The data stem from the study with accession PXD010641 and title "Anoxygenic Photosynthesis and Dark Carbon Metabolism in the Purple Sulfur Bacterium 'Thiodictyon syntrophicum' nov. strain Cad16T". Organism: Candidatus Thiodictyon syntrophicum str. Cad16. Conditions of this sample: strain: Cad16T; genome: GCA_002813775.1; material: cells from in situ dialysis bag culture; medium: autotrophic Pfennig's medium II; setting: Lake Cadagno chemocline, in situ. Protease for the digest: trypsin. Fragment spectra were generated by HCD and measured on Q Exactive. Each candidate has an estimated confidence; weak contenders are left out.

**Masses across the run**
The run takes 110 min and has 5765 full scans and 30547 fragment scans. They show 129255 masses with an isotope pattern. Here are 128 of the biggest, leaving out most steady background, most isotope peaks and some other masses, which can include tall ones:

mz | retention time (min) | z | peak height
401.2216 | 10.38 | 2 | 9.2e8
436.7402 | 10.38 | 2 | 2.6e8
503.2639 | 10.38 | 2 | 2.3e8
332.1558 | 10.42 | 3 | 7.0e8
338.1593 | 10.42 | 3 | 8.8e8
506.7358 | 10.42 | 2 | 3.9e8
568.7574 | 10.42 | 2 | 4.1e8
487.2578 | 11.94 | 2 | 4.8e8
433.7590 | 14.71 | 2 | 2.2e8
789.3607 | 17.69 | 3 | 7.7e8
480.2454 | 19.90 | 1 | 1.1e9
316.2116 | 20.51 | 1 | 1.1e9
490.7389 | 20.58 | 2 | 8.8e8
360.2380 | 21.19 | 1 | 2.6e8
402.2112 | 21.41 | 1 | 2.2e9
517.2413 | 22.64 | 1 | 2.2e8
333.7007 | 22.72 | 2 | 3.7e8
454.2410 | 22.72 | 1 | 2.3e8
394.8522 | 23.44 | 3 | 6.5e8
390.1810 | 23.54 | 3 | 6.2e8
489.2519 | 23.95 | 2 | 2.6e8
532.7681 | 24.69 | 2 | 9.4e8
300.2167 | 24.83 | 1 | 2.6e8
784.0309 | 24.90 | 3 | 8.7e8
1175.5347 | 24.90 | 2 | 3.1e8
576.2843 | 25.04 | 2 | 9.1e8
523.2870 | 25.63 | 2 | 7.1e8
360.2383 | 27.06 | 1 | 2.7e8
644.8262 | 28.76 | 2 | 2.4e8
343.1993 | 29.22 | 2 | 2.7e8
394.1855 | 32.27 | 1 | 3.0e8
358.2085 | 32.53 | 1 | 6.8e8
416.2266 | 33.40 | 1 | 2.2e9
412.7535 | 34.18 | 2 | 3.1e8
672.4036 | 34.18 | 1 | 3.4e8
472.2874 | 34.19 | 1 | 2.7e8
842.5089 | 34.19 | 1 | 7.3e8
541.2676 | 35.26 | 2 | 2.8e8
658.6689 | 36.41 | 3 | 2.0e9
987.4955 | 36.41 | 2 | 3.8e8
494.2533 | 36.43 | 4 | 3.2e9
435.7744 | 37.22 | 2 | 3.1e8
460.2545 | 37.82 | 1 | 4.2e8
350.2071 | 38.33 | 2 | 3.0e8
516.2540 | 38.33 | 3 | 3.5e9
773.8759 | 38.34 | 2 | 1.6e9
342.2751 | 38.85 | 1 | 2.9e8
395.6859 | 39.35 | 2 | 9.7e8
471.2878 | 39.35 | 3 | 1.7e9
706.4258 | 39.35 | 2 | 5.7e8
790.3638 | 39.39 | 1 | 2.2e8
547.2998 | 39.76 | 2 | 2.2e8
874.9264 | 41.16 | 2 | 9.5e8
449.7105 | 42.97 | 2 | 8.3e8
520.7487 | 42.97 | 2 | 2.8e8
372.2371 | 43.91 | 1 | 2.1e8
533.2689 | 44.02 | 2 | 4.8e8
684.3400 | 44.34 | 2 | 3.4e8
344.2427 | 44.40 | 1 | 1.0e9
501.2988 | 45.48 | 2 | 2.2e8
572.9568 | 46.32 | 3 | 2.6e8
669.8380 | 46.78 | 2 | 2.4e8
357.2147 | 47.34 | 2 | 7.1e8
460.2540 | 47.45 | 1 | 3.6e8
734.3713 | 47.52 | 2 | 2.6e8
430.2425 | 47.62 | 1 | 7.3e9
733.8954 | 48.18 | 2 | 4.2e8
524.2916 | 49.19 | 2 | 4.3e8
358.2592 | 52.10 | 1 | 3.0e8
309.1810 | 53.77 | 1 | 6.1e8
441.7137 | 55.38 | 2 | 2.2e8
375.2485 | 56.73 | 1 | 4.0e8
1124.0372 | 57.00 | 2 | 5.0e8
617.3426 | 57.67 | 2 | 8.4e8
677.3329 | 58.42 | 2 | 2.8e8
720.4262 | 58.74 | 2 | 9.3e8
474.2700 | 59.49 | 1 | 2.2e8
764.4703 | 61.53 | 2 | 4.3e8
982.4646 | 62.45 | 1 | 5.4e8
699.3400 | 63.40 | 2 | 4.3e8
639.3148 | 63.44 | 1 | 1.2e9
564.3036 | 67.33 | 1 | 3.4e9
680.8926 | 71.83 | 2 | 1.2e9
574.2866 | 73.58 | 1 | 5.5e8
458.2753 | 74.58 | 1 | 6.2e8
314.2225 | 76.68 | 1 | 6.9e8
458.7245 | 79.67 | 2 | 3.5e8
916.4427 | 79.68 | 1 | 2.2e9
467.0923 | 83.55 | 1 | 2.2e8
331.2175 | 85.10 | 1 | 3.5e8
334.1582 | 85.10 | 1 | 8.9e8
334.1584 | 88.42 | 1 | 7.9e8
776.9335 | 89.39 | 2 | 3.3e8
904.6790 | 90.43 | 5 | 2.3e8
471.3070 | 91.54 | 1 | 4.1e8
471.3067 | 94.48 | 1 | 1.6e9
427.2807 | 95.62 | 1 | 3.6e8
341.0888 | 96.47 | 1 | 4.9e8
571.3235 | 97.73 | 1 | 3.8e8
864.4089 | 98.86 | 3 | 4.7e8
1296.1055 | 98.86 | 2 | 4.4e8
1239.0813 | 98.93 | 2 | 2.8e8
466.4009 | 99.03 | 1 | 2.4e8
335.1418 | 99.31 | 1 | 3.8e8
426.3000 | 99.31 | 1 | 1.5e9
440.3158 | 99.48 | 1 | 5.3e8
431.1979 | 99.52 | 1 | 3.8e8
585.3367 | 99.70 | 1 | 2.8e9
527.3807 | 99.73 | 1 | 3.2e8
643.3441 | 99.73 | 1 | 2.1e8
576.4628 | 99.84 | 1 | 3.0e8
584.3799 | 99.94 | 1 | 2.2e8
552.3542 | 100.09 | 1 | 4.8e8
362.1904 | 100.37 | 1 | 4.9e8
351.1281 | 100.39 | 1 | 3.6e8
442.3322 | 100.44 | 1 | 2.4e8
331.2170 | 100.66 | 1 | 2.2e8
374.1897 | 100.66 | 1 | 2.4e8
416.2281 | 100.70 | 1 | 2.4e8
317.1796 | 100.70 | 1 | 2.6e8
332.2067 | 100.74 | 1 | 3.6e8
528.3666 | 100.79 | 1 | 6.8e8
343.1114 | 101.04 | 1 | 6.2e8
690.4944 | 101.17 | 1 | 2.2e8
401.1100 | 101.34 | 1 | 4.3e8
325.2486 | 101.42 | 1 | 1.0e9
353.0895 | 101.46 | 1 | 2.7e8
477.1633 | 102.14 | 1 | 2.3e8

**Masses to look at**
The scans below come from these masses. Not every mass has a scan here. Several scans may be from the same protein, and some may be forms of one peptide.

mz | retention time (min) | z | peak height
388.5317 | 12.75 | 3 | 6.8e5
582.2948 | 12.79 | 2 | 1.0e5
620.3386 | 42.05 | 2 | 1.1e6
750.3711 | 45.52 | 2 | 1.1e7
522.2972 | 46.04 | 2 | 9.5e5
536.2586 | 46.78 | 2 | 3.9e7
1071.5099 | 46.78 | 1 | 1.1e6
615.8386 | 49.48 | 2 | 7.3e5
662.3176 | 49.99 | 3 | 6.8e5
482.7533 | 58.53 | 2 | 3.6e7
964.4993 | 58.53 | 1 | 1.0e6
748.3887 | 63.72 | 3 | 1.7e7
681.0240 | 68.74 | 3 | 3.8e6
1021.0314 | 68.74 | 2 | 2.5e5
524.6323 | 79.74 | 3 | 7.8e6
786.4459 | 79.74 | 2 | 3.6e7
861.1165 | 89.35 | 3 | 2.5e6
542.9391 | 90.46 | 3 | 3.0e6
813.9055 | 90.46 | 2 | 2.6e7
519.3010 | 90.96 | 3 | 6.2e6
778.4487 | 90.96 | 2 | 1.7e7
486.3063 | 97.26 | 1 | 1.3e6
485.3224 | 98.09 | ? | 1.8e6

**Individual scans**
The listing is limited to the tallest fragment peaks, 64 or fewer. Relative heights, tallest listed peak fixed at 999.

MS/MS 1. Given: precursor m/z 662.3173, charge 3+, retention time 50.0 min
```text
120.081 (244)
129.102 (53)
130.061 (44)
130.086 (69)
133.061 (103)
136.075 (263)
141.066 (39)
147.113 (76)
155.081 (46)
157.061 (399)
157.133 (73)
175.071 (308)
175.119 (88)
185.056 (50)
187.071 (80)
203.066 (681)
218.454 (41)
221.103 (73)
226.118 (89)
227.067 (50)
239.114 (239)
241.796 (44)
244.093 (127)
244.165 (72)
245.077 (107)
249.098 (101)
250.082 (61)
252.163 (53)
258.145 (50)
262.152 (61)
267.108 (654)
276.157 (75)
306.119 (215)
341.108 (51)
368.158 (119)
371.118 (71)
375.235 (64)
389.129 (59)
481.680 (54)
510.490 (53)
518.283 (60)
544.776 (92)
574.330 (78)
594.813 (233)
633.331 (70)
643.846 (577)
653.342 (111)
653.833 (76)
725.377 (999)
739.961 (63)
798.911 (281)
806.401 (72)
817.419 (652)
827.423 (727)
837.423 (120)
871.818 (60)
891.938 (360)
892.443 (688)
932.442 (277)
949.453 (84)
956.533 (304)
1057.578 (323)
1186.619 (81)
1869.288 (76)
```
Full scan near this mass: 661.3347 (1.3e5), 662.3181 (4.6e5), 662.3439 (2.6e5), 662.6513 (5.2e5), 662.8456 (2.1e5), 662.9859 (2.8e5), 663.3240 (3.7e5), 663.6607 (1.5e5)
Likeliest peptide: SDEGFYVVRN[Deamidated]GGEQAISR, probability 0.99
Protein: Isocitrate lyase (THSYN_16275, A0A2K8UAA6, Candidatus Thiodictyon)
Ion assignments: y1+ +R 175.119, y2+ +S 262.152, y3+ +I 375.235, y5+ +QA 574.330, y8+ +GGE 817.419, y9+ +N[Deamidated] 932.442, y10++ +R 544.776, y12++ +VV 643.846, y13++ +Y 725.377, y14++ +F 798.911, y15++ +G 827.423, y16++ +E 891.938, y17++ +D 949.453, b2+ +SD 203.066, b4+ +EG 389.129, b2-H2O+ 185.056, b4-H2O+ 371.118, a2+ 175.071, int. EG 187.071, int. DE-H2O 227.067, int. GGE 244.093, int. DE 245.077, int. GFY 368.158, imm. F 120.081, imm. Y 136.075, y16++ isotope 892.443

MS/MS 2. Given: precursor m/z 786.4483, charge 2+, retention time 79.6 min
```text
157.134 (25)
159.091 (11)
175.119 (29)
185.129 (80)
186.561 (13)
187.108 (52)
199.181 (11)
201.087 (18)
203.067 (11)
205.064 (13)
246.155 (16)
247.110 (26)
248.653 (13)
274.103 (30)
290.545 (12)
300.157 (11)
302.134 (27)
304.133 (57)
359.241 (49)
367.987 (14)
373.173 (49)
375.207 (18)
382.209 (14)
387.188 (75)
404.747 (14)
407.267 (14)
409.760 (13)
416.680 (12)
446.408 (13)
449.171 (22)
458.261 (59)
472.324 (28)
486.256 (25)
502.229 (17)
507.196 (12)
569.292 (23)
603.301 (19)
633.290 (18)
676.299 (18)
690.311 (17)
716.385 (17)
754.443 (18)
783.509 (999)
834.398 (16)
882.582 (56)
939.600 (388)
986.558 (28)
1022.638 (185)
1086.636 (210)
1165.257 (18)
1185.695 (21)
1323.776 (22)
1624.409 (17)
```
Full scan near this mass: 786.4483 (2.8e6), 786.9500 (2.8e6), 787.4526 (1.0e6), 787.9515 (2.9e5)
Likeliest peptide: LASDVM[Oxidation]GVPTLLLAR, probability 0.99
Protein: Isocitrate lyase (THSYN_16275, A0A2K8UAA6, Candidatus Thiodictyon)
Ion assignments: y1+ +R 175.119, y2+ +A 246.155, y3+ +L 359.241, y4+ +L 472.324, y7+ +PTL 783.509, y8+ +V 882.582, y9+ +G 939.600, y10+ +M[Oxidation] 1086.636, y11+ +V 1185.695, b2+ +LA 185.129, b4+ +SD 387.188, b5+ +V 486.256, b6+ +M[Oxidation] 633.290, b7+ +G 690.311, y10-CH4SO+ 1022.638, b6-CH4SO+ 569.292, a2+ 157.134, a5+ 458.261, precursor-CH4SO++ 754.443, int. SD 203.067, int. M[Oxidation]G 205.064, int. VM[Oxidation] 247.110, int. ASD 274.103, int. SDV 302.134, int. VM[Oxidation]G 304.133, int. ASDV 373.173, int. SDVM[Oxidation] 449.171

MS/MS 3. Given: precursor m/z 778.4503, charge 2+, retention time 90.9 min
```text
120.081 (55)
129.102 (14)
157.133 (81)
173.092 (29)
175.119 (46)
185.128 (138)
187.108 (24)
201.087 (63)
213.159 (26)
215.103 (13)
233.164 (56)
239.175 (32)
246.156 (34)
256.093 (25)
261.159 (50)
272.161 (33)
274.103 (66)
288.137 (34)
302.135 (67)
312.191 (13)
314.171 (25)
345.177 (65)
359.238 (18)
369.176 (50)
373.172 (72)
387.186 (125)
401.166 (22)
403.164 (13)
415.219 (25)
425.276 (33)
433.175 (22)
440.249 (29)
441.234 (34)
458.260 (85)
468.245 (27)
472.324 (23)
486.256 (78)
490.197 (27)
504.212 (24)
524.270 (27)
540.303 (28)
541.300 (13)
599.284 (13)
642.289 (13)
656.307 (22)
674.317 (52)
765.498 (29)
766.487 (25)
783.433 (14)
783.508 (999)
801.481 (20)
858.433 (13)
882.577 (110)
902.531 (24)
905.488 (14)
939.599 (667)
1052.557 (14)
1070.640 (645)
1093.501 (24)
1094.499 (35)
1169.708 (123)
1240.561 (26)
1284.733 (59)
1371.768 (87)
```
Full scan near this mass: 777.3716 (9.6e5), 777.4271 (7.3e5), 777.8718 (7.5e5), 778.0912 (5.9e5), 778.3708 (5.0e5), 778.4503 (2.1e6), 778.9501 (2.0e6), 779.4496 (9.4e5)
Compared with scan 2, this peptide measures about 16.00 Da lighter. The peaks in common include that scan's b5+, y1+, y2+, y3+, y4+, y7+, y8+ and y9+. Moved by the same mass: that scan's b7+ to 674.317, y10+ to 1070.640, y11+ to 1169.708.
Likeliest peptide: LASDVMGVPTLLLAR, probability 0.99
Protein: Isocitrate lyase (THSYN_16275, A0A2K8UAA6, Candidatus Thiodictyon)
Ion assignments: y1+ +R 175.119, y2+ +A 246.156, y3+ +L 359.238, y4+ +L 472.324, y7+ +PTL 783.508, y8+ +V 882.577, y9+ +G 939.599, y10+ +M 1070.640, y11+ +V 1169.708, y12+ +D 1284.733, y13+ +S 1371.768, b2+ +LA 185.128, b3+ +S 272.161, b4+ +D 387.186, b5+ +V 486.256, b7+ +MG 674.317, y7-H2O+ 765.498, y7-NH3+ 766.487, b4-H2O+ 369.176, b5-H2O+ 468.245, b6-H2O+ 599.284, b7-H2O+ 656.307, a2+ 157.133, a5+ 458.260, int. DV-CO 187.108, int. DV 215.103, int. ASD-H2O 256.093, int. ASD 274.103, int. VMG 288.137, int. SDV 302.135, int. PTL 312.191, int. ASDV 373.172, int. DVMG 403.164, int. PTLL 425.276, int. SDVM 433.175

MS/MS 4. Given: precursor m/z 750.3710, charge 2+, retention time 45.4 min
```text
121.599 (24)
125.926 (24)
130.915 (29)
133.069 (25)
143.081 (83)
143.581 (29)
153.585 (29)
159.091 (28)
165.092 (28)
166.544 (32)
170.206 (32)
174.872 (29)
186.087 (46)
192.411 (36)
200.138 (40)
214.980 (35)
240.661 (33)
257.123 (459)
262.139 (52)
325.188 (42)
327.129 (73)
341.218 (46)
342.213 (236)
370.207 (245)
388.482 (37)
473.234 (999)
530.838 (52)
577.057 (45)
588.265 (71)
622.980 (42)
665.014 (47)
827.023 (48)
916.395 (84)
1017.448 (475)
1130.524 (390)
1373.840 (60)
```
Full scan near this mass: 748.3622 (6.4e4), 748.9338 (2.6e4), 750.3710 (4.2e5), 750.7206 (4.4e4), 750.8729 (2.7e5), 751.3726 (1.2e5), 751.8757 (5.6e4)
Likeliest peptide: AANLLTNDVDPNDK, probability 0.99
Protein: Isocitrate lyase (THSYN_16275, A0A2K8UAA6, Candidatus Thiodictyon)
Ion assignments: y2+ +DK 262.139, y4+ +PN 473.234, y5+ +D 588.265, y8+ +NDV 916.395, y9+ +T 1017.448, y10+ +L 1130.524, b2+ +AA 143.081, b3+ +N 257.123, b4+ +L 370.207, a4+ 342.213, int. AN 186.087, int. DPN 327.129, int. NLL 341.218

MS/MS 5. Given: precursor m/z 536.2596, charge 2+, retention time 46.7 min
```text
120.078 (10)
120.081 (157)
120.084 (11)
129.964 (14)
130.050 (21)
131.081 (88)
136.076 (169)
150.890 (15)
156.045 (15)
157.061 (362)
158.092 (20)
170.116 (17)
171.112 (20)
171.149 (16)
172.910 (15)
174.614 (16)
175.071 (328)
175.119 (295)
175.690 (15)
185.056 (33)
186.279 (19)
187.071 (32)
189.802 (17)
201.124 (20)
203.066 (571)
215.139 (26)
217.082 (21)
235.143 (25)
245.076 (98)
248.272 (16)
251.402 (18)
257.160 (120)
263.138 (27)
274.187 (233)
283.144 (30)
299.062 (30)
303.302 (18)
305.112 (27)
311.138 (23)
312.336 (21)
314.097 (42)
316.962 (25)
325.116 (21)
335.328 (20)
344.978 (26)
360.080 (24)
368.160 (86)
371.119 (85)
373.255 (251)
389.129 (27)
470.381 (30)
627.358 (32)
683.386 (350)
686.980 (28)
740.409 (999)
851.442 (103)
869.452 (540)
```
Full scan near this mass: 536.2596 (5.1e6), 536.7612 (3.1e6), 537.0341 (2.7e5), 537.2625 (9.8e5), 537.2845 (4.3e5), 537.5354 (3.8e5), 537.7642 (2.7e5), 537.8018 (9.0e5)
Compared with scan 1, the neutral mass is about 913.43 Da lighter. Shared peaks include scan 1's b2+, b4+ and y1+.
Likeliest peptide: SDEGFYVVR, probability 0.99
Protein: Isocitrate lyase (THSYN_16275, A0A2K8UAA6, Candidatus Thiodictyon)
Ion assignments: y1+ +R 175.119, y2+ +V 274.187, y3+ +V 373.255, y5+ +FY 683.386, y6+ +G 740.409, y7+ +E 869.452, b2+ +SD 203.066, b4+ +EG 389.129, y1-NH3+ 158.092, y2-NH3+ 257.160, y7-H2O+ 851.442, b2-H2O+ 185.056, b3-H2O+ 314.097, b4-H2O+ 371.119, a2+ 175.071, int. EG 187.071, int. DE-CO 217.082, int. YV-CO 235.143, int. DE 245.076, int. YV 263.138, int. FY-CO 283.144, int. FY 311.138, int. GFY 368.160, imm. F 120.081, imm. Y 136.076

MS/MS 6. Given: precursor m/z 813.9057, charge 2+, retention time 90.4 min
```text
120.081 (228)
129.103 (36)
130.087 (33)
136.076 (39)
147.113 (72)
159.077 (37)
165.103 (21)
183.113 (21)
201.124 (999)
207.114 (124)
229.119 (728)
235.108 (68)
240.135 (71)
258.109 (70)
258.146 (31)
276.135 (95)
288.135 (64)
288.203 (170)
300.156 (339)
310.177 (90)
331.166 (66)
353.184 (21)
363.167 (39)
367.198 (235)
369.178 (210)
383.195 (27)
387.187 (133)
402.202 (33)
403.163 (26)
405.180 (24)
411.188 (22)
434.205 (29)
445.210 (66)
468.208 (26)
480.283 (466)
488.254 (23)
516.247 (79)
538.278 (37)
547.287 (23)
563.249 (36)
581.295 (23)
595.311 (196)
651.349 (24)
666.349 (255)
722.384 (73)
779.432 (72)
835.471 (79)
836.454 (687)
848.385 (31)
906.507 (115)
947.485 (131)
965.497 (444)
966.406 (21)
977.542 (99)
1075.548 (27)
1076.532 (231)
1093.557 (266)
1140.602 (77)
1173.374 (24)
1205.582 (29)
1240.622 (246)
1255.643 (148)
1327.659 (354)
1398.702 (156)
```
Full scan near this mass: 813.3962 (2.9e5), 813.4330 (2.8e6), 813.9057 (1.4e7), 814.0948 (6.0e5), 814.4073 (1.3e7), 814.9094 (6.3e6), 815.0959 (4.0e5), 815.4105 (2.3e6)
Likeliest peptide: DIASFQEGLADLGYK, probability 0.99
Protein: Isocitrate lyase (THSYN_16275, A0A2K8UAA6, Candidatus Thiodictyon)
Ion assignments: y1+ +K 147.113, y2+ +Y 310.177, y3+ +G 367.198, y4+ +L 480.283, y5+ +D 595.311, y6+ +A 666.349, y7+ +L 779.432, y8+ +G 836.454, y9+ +E 965.497, y10+ +Q 1093.557, y10++ 547.287, y11+ +F 1240.622, y12+ +S 1327.659, y13+ +A 1398.702, b2+ +DI 229.119, b3+ +A 300.156, b4+ +S 387.187, b8+ 848.385, y1-H2O+ 129.103, y1-NH3+ 130.087, y9-H2O+ 947.485, y10-H2O+ 1075.548, y10-NH3+ 1076.532, y10-H2O++ 538.278, b4-H2O+ 369.178, b5-H2O+ 516.247, a2+ 201.124, int. AS 159.077, int. SF-CO 207.114, int. SF 235.108, int. QE 258.109, int. FQ 276.135, int. SFQ 363.167, int. FQE 405.180, int. ASFQ 434.205, imm. F 120.081, imm. Y 136.076

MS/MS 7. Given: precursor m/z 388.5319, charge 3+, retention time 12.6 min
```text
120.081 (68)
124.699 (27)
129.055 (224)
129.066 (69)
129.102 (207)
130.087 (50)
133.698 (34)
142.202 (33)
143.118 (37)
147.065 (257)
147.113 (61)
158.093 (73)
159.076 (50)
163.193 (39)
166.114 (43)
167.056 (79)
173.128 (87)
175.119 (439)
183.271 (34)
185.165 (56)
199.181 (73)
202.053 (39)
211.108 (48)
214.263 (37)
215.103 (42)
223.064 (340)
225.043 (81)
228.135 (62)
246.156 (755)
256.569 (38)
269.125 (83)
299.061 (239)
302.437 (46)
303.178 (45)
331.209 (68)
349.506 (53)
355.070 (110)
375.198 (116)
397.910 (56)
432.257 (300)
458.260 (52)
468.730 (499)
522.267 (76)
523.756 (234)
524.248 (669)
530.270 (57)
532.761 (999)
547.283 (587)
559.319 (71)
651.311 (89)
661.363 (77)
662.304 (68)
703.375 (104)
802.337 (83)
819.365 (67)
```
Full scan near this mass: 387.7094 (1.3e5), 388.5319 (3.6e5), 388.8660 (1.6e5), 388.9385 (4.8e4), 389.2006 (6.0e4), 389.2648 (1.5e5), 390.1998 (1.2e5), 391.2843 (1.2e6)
Likeliest peptide: VQEREFEAR, probability 0.99
Protein: Isocitrate lyase (THSYN_16275, A0A2K8UAA6, Candidatus Thiodictyon)
Ion assignments: y1+ +R 175.119, y2+ +A 246.156, y3+ +E 375.198, y4+ +F 522.267, y5+ +E 651.311, y7++ +ER 468.730, y8++ +Q 532.761, b2+ +VQ 228.135, y1-NH3+ 158.093, y8-H2O++ 523.756, y8-NH3++ 524.248, b2-NH3+ 211.108, imm. F 120.081

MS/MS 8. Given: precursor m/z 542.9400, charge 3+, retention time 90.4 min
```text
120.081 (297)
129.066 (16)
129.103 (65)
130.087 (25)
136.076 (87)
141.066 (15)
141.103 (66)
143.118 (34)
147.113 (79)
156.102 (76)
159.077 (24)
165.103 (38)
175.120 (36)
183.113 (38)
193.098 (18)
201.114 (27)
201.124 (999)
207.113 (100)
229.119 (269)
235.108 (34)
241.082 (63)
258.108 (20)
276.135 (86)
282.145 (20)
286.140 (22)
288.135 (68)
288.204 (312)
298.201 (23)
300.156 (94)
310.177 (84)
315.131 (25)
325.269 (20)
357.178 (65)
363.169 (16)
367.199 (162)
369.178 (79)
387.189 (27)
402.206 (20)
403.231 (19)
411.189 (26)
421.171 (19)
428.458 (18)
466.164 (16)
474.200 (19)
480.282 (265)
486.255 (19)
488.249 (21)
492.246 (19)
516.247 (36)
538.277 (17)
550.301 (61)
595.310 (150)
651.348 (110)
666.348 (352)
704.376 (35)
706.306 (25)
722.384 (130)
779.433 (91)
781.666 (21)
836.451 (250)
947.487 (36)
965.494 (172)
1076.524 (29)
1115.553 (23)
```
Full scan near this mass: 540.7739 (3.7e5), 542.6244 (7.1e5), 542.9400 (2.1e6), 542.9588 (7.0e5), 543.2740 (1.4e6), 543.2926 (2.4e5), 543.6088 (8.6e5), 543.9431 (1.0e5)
The same neutral mass as scan 6, in a different charge state and at about the same time. The peaks in common include scan 6's y2+, y3+, y4+, y5+, y6+, y7+, y8+ and y9+.
Likeliest peptide: DIASFQEGLADLGYK, probability 0.99
Protein: Isocitrate lyase (THSYN_16275, A0A2K8UAA6, Candidatus Thiodictyon)
Ion assignments: y1+ +K 147.113, y2+ +Y 310.177, y3+ +G 367.199, y4+ +L 480.282, y5+ +D 595.310, y6+ +A 666.348, y7+ +L 779.433, y8+ +G 836.451, y9+ +E 965.494, b2+ +DI 229.119, b3+ +A 300.156, b4+ +S 387.189, y1-H2O+ 129.103, y1-NH3+ 130.087, y9-H2O+ 947.487, y10-NH3+ 1076.524, y10-H2O++ 538.277, b3-H2O+ 282.145, b4-H2O+ 369.178, b5-H2O+ 516.247, a2+ 201.124, int. AS-H2O 141.066, int. AS 159.077, int. SF-CO 207.113, int. SF 235.108, int. QE 258.108, int. FQ 276.135, int. DLG 286.140, int. QEG 315.131, int. GLAD 357.178, int. SFQ 363.169, imm. F 120.081, imm. Y 136.076

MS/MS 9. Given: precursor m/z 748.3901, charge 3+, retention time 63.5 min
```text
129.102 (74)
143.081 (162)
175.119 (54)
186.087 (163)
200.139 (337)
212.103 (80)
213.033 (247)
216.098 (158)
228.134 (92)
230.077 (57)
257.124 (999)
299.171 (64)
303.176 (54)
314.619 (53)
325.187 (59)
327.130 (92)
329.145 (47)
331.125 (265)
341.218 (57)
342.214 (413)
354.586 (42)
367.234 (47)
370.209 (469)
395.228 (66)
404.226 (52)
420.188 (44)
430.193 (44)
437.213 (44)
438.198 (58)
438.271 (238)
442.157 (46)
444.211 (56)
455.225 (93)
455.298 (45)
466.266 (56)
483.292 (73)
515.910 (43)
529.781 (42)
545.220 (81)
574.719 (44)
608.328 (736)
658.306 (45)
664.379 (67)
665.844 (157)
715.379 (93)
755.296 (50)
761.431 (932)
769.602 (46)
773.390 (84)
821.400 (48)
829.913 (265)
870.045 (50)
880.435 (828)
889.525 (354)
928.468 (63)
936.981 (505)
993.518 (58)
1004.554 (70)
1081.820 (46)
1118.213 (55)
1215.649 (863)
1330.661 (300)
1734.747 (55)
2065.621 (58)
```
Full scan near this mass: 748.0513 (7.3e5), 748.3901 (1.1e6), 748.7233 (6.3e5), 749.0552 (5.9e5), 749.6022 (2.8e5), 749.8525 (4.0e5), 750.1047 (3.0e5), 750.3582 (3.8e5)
Likeliest peptide: AANLLTNDVDPNDKPFLTGAR via the M+1 peak, probability 0.99
Protein: Isocitrate lyase (THSYN_16275, A0A2K8UAA6, Candidatus Thiodictyon)
Ion assignments: y1+ +R 175.119, y3+ +GA 303.176, y4+ +T 404.226, y6+ +FL 664.379, y7+ +P 761.431, y8+ +K 889.525, y9+ +D 1004.554, y11+ +PN 1215.649, y11++ 608.328, y12++ +D 665.844, y13++ +V 715.379, y15++ +ND 829.913, y16++ +T 880.435, y17++ +L 936.981, y18++ +L 993.518, b2+ +AA 143.081, b3+ +N 257.124, b4+ +L 370.209, b5+ +L 483.292, y15-NH3++ 821.400, y17-NH3++ 928.468, b5-NH3+ 466.266, a4+ 342.214, a5+ 455.298, int. AN 186.087, int. NL-CO 200.139, int. PN 212.103, int. TN 216.098, int. NL 228.134, int. ND 230.077, int. ANL 299.171, int. DPN 327.130, int. NDV 329.145, int. TND 331.125, int. NLL 341.218, int. TNDV 430.193, int. DPND 442.157, int. LTND 444.211, int. PNDK 455.225

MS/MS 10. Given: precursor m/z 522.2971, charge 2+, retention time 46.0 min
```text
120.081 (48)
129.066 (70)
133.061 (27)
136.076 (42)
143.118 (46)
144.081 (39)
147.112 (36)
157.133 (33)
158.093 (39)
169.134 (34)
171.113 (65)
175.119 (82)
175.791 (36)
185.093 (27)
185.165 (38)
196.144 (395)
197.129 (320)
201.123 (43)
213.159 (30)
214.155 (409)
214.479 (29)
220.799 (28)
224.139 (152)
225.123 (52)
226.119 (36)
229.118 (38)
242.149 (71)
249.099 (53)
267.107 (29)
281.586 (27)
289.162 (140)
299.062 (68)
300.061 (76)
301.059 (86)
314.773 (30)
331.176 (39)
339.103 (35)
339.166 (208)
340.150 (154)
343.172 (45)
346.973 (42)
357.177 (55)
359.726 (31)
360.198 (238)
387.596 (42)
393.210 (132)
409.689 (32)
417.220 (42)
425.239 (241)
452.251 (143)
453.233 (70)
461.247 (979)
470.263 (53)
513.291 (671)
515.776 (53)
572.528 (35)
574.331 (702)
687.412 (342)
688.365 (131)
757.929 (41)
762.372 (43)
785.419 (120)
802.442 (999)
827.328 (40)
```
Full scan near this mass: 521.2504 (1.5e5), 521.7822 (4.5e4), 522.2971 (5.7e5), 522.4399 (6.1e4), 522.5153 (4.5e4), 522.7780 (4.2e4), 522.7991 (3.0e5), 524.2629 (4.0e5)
Likeliest peptide: QIDLITAGGR, probability 0.99
Protein: Aspartyl/glutamyl-tRNA(Asn/Gln) amidotransferase subunit B (gatB, A0A2K8U5K5, Candidatus Thiodictyon)
Ion assignments: y1+ +R 175.119, y3+ +GG 289.162, y4+ +A 360.198, y5+ +T 461.247, y6+ +I 574.331, y7+ +L 687.412, y8+ +D 802.442, b2+ +QI 242.149, b3+ +D 357.177, b4+ +L 470.263, y1-NH3+ 158.093, y4-NH3+ 343.172, y8-NH3+ 785.419, y8-NH3++ 393.210, b2-H2O+ 224.139, b2-NH3+ 225.123, b3-H2O+ 339.166, b3-NH3+ 340.150, b4-H2O+ 452.251, b4-NH3+ 453.233, a2+ 214.155, precursor-H2O++ 513.291, int. AG 129.066, int. ID-CO 201.123, int. ID 229.118

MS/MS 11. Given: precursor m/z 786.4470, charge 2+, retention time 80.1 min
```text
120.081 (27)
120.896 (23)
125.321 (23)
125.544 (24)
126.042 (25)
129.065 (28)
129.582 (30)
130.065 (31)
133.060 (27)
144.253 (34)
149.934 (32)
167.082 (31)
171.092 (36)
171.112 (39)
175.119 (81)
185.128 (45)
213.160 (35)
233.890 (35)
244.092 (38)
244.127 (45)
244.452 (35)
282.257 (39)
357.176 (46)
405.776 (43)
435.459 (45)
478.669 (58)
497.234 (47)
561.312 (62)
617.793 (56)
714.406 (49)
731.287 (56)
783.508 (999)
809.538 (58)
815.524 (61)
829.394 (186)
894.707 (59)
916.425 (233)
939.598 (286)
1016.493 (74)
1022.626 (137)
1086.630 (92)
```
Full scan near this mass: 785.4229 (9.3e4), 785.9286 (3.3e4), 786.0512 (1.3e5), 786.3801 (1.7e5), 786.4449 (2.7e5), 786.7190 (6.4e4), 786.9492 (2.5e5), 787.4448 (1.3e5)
Same precursor as scan 2. The peaks in common include scan 2's b2+, y1+, y7+, y9+ and y10+.
Likeliest peptide: LASDVM[Oxidation]GVPTLLLAR, probability 0.90
Protein: Isocitrate lyase (THSYN_16275, A0A2K8UAA6, Candidatus Thiodictyon)
Ion assignments: y1+ +R 175.119, y7+ 783.508, y9+ +GV 939.598, y10+ +M[Oxidation] 1086.630, b2+ +LA 185.128

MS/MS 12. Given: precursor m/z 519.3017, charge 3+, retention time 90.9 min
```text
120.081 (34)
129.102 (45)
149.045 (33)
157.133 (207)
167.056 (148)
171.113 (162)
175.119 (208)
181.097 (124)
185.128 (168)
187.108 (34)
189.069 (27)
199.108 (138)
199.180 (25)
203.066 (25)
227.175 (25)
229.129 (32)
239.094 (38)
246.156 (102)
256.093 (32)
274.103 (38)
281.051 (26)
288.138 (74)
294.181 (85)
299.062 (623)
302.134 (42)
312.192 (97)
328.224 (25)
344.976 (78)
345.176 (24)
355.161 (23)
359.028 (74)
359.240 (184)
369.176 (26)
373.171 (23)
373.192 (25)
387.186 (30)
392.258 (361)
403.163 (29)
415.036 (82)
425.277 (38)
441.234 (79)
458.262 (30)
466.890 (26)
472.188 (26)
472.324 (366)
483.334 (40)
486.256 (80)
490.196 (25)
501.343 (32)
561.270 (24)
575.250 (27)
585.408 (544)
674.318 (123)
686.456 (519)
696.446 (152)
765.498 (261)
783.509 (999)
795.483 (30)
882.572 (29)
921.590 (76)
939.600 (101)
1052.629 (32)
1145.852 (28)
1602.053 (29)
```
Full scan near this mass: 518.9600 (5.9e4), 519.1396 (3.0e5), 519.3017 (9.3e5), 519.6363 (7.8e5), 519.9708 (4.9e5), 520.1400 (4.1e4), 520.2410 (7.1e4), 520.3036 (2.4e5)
Same neutral mass as scan 3, at another charge and at about the same time. Shared peaks include scan 3's b7+, y1+, y2+, y3+, y4+, y7+, y8+ and y9+.
Likeliest peptide: LASDVMGVPTLLLAR, probability 0.99
Protein: Isocitrate lyase (THSYN_16275, A0A2K8UAA6, Candidatus Thiodictyon)
Ion assignments: y1+ +R 175.119, y2+ +A 246.156, y3+ +L 359.240, y4+ +L 472.324, y5+ +L 585.408, y6+ +T 686.456, y7+ +P 783.509, y7++ 392.258, y8+ +V 882.572, y9+ +G 939.600, b2+ +LA 185.128, b4+ +SD 387.186, b5+ +V 486.256, b7+ +MG 674.318, y2-NH3+ 229.129, y7-H2O+ 765.498, y9-H2O+ 921.590, y10-H2O+ 1052.629, b4-H2O+ 369.176, a2+ 157.133, a5+ 458.262, int. PT-CO 171.113, int. PT-H2O 181.097, int. MG 189.069, int. PT 199.108, int. LL-CO 199.180, int. SD 203.066, int. LL 227.175, int. ASD-H2O 256.093, int. ASD 274.103, int. VMG 288.138, int. PTL-H2O 294.181, int. SDV 302.134, int. PTL 312.192, int. TLL 328.224, int. ASDV 373.171, int. DVMG 403.163, int. PTLL 425.277

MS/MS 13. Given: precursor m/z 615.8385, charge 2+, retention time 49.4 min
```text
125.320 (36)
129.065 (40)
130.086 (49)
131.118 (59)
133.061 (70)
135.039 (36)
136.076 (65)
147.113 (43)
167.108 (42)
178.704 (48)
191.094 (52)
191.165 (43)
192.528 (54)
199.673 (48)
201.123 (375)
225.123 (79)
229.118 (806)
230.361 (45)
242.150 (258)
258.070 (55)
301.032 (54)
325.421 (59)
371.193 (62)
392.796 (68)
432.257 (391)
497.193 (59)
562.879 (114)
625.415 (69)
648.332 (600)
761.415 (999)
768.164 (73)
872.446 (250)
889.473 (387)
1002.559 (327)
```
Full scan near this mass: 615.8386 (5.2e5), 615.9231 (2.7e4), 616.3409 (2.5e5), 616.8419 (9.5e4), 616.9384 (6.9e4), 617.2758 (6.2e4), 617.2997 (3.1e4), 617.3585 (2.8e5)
Likeliest peptide: VEIQLTDGTVR, probability 0.99
Protein: Aspartyl/glutamyl-tRNA(Asn/Gln) amidotransferase subunit B (gatB, A0A2K8U5K5, Candidatus Thiodictyon)
Ion assignments: y4+ 432.257, y6+ +TD 648.332, y7+ +L 761.415, y8+ +Q 889.473, y9+ +I 1002.559, b2+ +VE 229.118, y8-NH3+ 872.446, a2+ 201.123, int. IQ 242.150, int. EIQ 371.193

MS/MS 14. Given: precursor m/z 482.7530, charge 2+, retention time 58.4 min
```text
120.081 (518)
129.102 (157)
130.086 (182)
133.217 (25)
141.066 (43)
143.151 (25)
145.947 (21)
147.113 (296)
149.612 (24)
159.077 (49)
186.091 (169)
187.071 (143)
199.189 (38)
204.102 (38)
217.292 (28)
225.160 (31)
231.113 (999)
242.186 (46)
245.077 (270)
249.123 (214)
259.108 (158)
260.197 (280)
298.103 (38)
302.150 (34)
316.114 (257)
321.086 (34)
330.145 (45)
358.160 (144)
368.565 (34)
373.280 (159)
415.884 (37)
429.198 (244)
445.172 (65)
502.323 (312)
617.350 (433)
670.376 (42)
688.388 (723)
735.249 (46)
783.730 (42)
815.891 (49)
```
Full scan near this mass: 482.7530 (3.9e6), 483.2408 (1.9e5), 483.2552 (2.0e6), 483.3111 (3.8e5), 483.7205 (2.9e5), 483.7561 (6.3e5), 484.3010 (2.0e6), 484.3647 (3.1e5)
Likeliest peptide: EFADELLK, probability 0.99
Protein: Isocitrate lyase (THSYN_16275, A0A2K8UAA6, Candidatus Thiodictyon)
Ion assignments: y1+ +K 147.113, y2+ +L 260.197, y3+ +L 373.280, y4+ +E 502.323, y5+ +D 617.350, y6+ +A 688.388, y1-H2O+ 129.102, y1-NH3+ 130.086, y2-H2O+ 242.186, y6-H2O+ 670.376, b2-H2O+ 259.108, b3-H2O+ 330.145, b4-H2O+ 445.172, a2+ 249.123, int. AD-CO 159.077, int. AD 187.071, int. DE 245.077, int. ADE-H2O 298.103, int. ADE 316.114, int. DEL 358.160, int. ADEL 429.198, imm. F 120.081

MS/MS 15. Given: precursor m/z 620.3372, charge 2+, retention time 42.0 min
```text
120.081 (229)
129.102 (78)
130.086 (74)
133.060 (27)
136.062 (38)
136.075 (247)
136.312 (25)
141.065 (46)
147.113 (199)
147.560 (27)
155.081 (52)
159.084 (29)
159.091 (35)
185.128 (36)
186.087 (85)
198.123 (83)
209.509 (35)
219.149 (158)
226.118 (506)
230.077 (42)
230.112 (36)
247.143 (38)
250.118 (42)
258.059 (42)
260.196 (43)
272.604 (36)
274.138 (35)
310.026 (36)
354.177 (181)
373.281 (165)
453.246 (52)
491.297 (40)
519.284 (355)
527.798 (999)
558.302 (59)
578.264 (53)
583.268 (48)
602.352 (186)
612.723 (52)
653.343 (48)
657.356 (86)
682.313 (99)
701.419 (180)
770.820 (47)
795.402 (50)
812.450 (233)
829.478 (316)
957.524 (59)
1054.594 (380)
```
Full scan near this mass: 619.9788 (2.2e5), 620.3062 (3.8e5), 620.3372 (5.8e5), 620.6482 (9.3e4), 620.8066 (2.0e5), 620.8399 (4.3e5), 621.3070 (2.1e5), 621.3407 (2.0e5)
Likeliest peptide: ANPQQVNDLLK, probability 0.99
Protein: Aspartyl/glutamyl-tRNA(Asn/Gln) amidotransferase subunit B (gatB, A0A2K8U5K5, Candidatus Thiodictyon)
Ion assignments: y1+ +K 147.113, y2+ +L 260.196, y3+ +L 373.281, y5+ +ND 602.352, y6+ +V 701.419, y7+ +Q 829.478, y9+ +PQ 1054.594, y9++ 527.798, b2+ +AN 186.087, y1-H2O+ 129.102, y1-NH3+ 130.086, y7-NH3+ 812.450, y9-NH3++ 519.284, int. PQ-CO 198.123, int. PQ 226.118, int. ND 230.077, int. PQQ 354.177, int. PQQV 453.246, int. PQQVND 682.313

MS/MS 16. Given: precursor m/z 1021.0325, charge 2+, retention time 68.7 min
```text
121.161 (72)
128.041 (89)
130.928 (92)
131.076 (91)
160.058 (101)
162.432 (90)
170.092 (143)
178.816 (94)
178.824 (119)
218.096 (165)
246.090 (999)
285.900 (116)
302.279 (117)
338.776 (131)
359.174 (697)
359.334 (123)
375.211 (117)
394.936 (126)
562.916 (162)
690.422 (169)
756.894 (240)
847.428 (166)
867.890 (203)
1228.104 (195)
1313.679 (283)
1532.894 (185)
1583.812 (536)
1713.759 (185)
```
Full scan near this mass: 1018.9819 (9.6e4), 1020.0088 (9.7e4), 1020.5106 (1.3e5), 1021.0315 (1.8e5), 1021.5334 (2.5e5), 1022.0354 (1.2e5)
Likeliest peptide: NMIVAGAAGVHFEDQLAAVK, probability 0.90
Protein: Isocitrate lyase (THSYN_16275, A0A2K8UAA6, Candidatus Thiodictyon)
Ion assignments: y12+ 1313.679, y15++ +GAA 756.894, y16+ +A 1583.812, b2+ +NM 246.090, b3+ +I 359.174, a2+ 218.096

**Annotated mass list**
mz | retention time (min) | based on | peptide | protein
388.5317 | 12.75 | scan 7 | VQEREFEAR | Isocitrate lyase (A0A2K8UAA6)
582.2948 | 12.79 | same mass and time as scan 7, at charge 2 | VQEREFEAR | Isocitrate lyase (A0A2K8UAA6)
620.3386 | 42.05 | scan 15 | ANPQQVNDLLK | gatB
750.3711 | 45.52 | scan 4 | AANLLTNDVDPNDK | Isocitrate lyase (A0A2K8UAA6)
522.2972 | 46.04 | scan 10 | QIDLITAGGR | gatB
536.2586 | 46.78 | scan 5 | SDEGFYVVR | Isocitrate lyase (A0A2K8UAA6)
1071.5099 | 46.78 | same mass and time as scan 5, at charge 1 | SDEGFYVVR | Isocitrate lyase (A0A2K8UAA6)
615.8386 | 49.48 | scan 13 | VEIQLTDGTVR | gatB
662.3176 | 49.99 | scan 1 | SDEGFYVVRN[Deamidated]GGEQAISR | Isocitrate lyase (A0A2K8UAA6)
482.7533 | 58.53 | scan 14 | EFADELLK | Isocitrate lyase (A0A2K8UAA6)
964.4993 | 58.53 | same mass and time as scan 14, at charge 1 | EFADELLK | Isocitrate lyase (A0A2K8UAA6)
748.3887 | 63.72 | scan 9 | AANLLTNDVDPNDKPFLTGAR via the M+1 peak | Isocitrate lyase (A0A2K8UAA6)
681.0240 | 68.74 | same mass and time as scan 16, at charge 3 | NMIVAGAAGVHFEDQLAAVK | Isocitrate lyase (A0A2K8UAA6)
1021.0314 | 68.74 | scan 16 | NMIVAGAAGVHFEDQLAAVK | Isocitrate lyase (A0A2K8UAA6)
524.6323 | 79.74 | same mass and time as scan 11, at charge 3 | LASDVM[Oxidation]GVPTLLLAR | Isocitrate lyase (A0A2K8UAA6)
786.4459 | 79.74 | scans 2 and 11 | LASDVM[Oxidation]GVPTLLLAR | Isocitrate lyase (A0A2K8UAA6)
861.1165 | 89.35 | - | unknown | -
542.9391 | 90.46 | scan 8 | DIASFQEGLADLGYK | Isocitrate lyase (A0A2K8UAA6)
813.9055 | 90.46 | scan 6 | DIASFQEGLADLGYK | Isocitrate lyase (A0A2K8UAA6)
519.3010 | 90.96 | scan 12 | LASDVMGVPTLLLAR | Isocitrate lyase (A0A2K8UAA6)
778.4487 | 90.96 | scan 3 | LASDVMGVPTLLLAR | Isocitrate lyase (A0A2K8UAA6)
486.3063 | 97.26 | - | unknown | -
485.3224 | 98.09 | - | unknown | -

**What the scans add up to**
- Scans 1, 2, 3, 4, 5, 6, 7, 8, 9, 11, 12, 14 and 16: 9 peptides of Isocitrate lyase (THSYN_16275, A0A2K8UAA6, Candidatus Thiodictyon). These scans cover residues 174-193, 218-232, 237-275, 300-307, 332-346 and 382-390 of its 435 residues.
- Scans 10, 13 and 15: 3 peptides of Aspartyl/glutamyl-tRNA(Asn/Gln) amidotransferase subunit B (gatB, A0A2K8U5K5, Candidatus Thiodictyon). These scans cover residues 105-115, 234-243 and 462-472 of its 477 residues.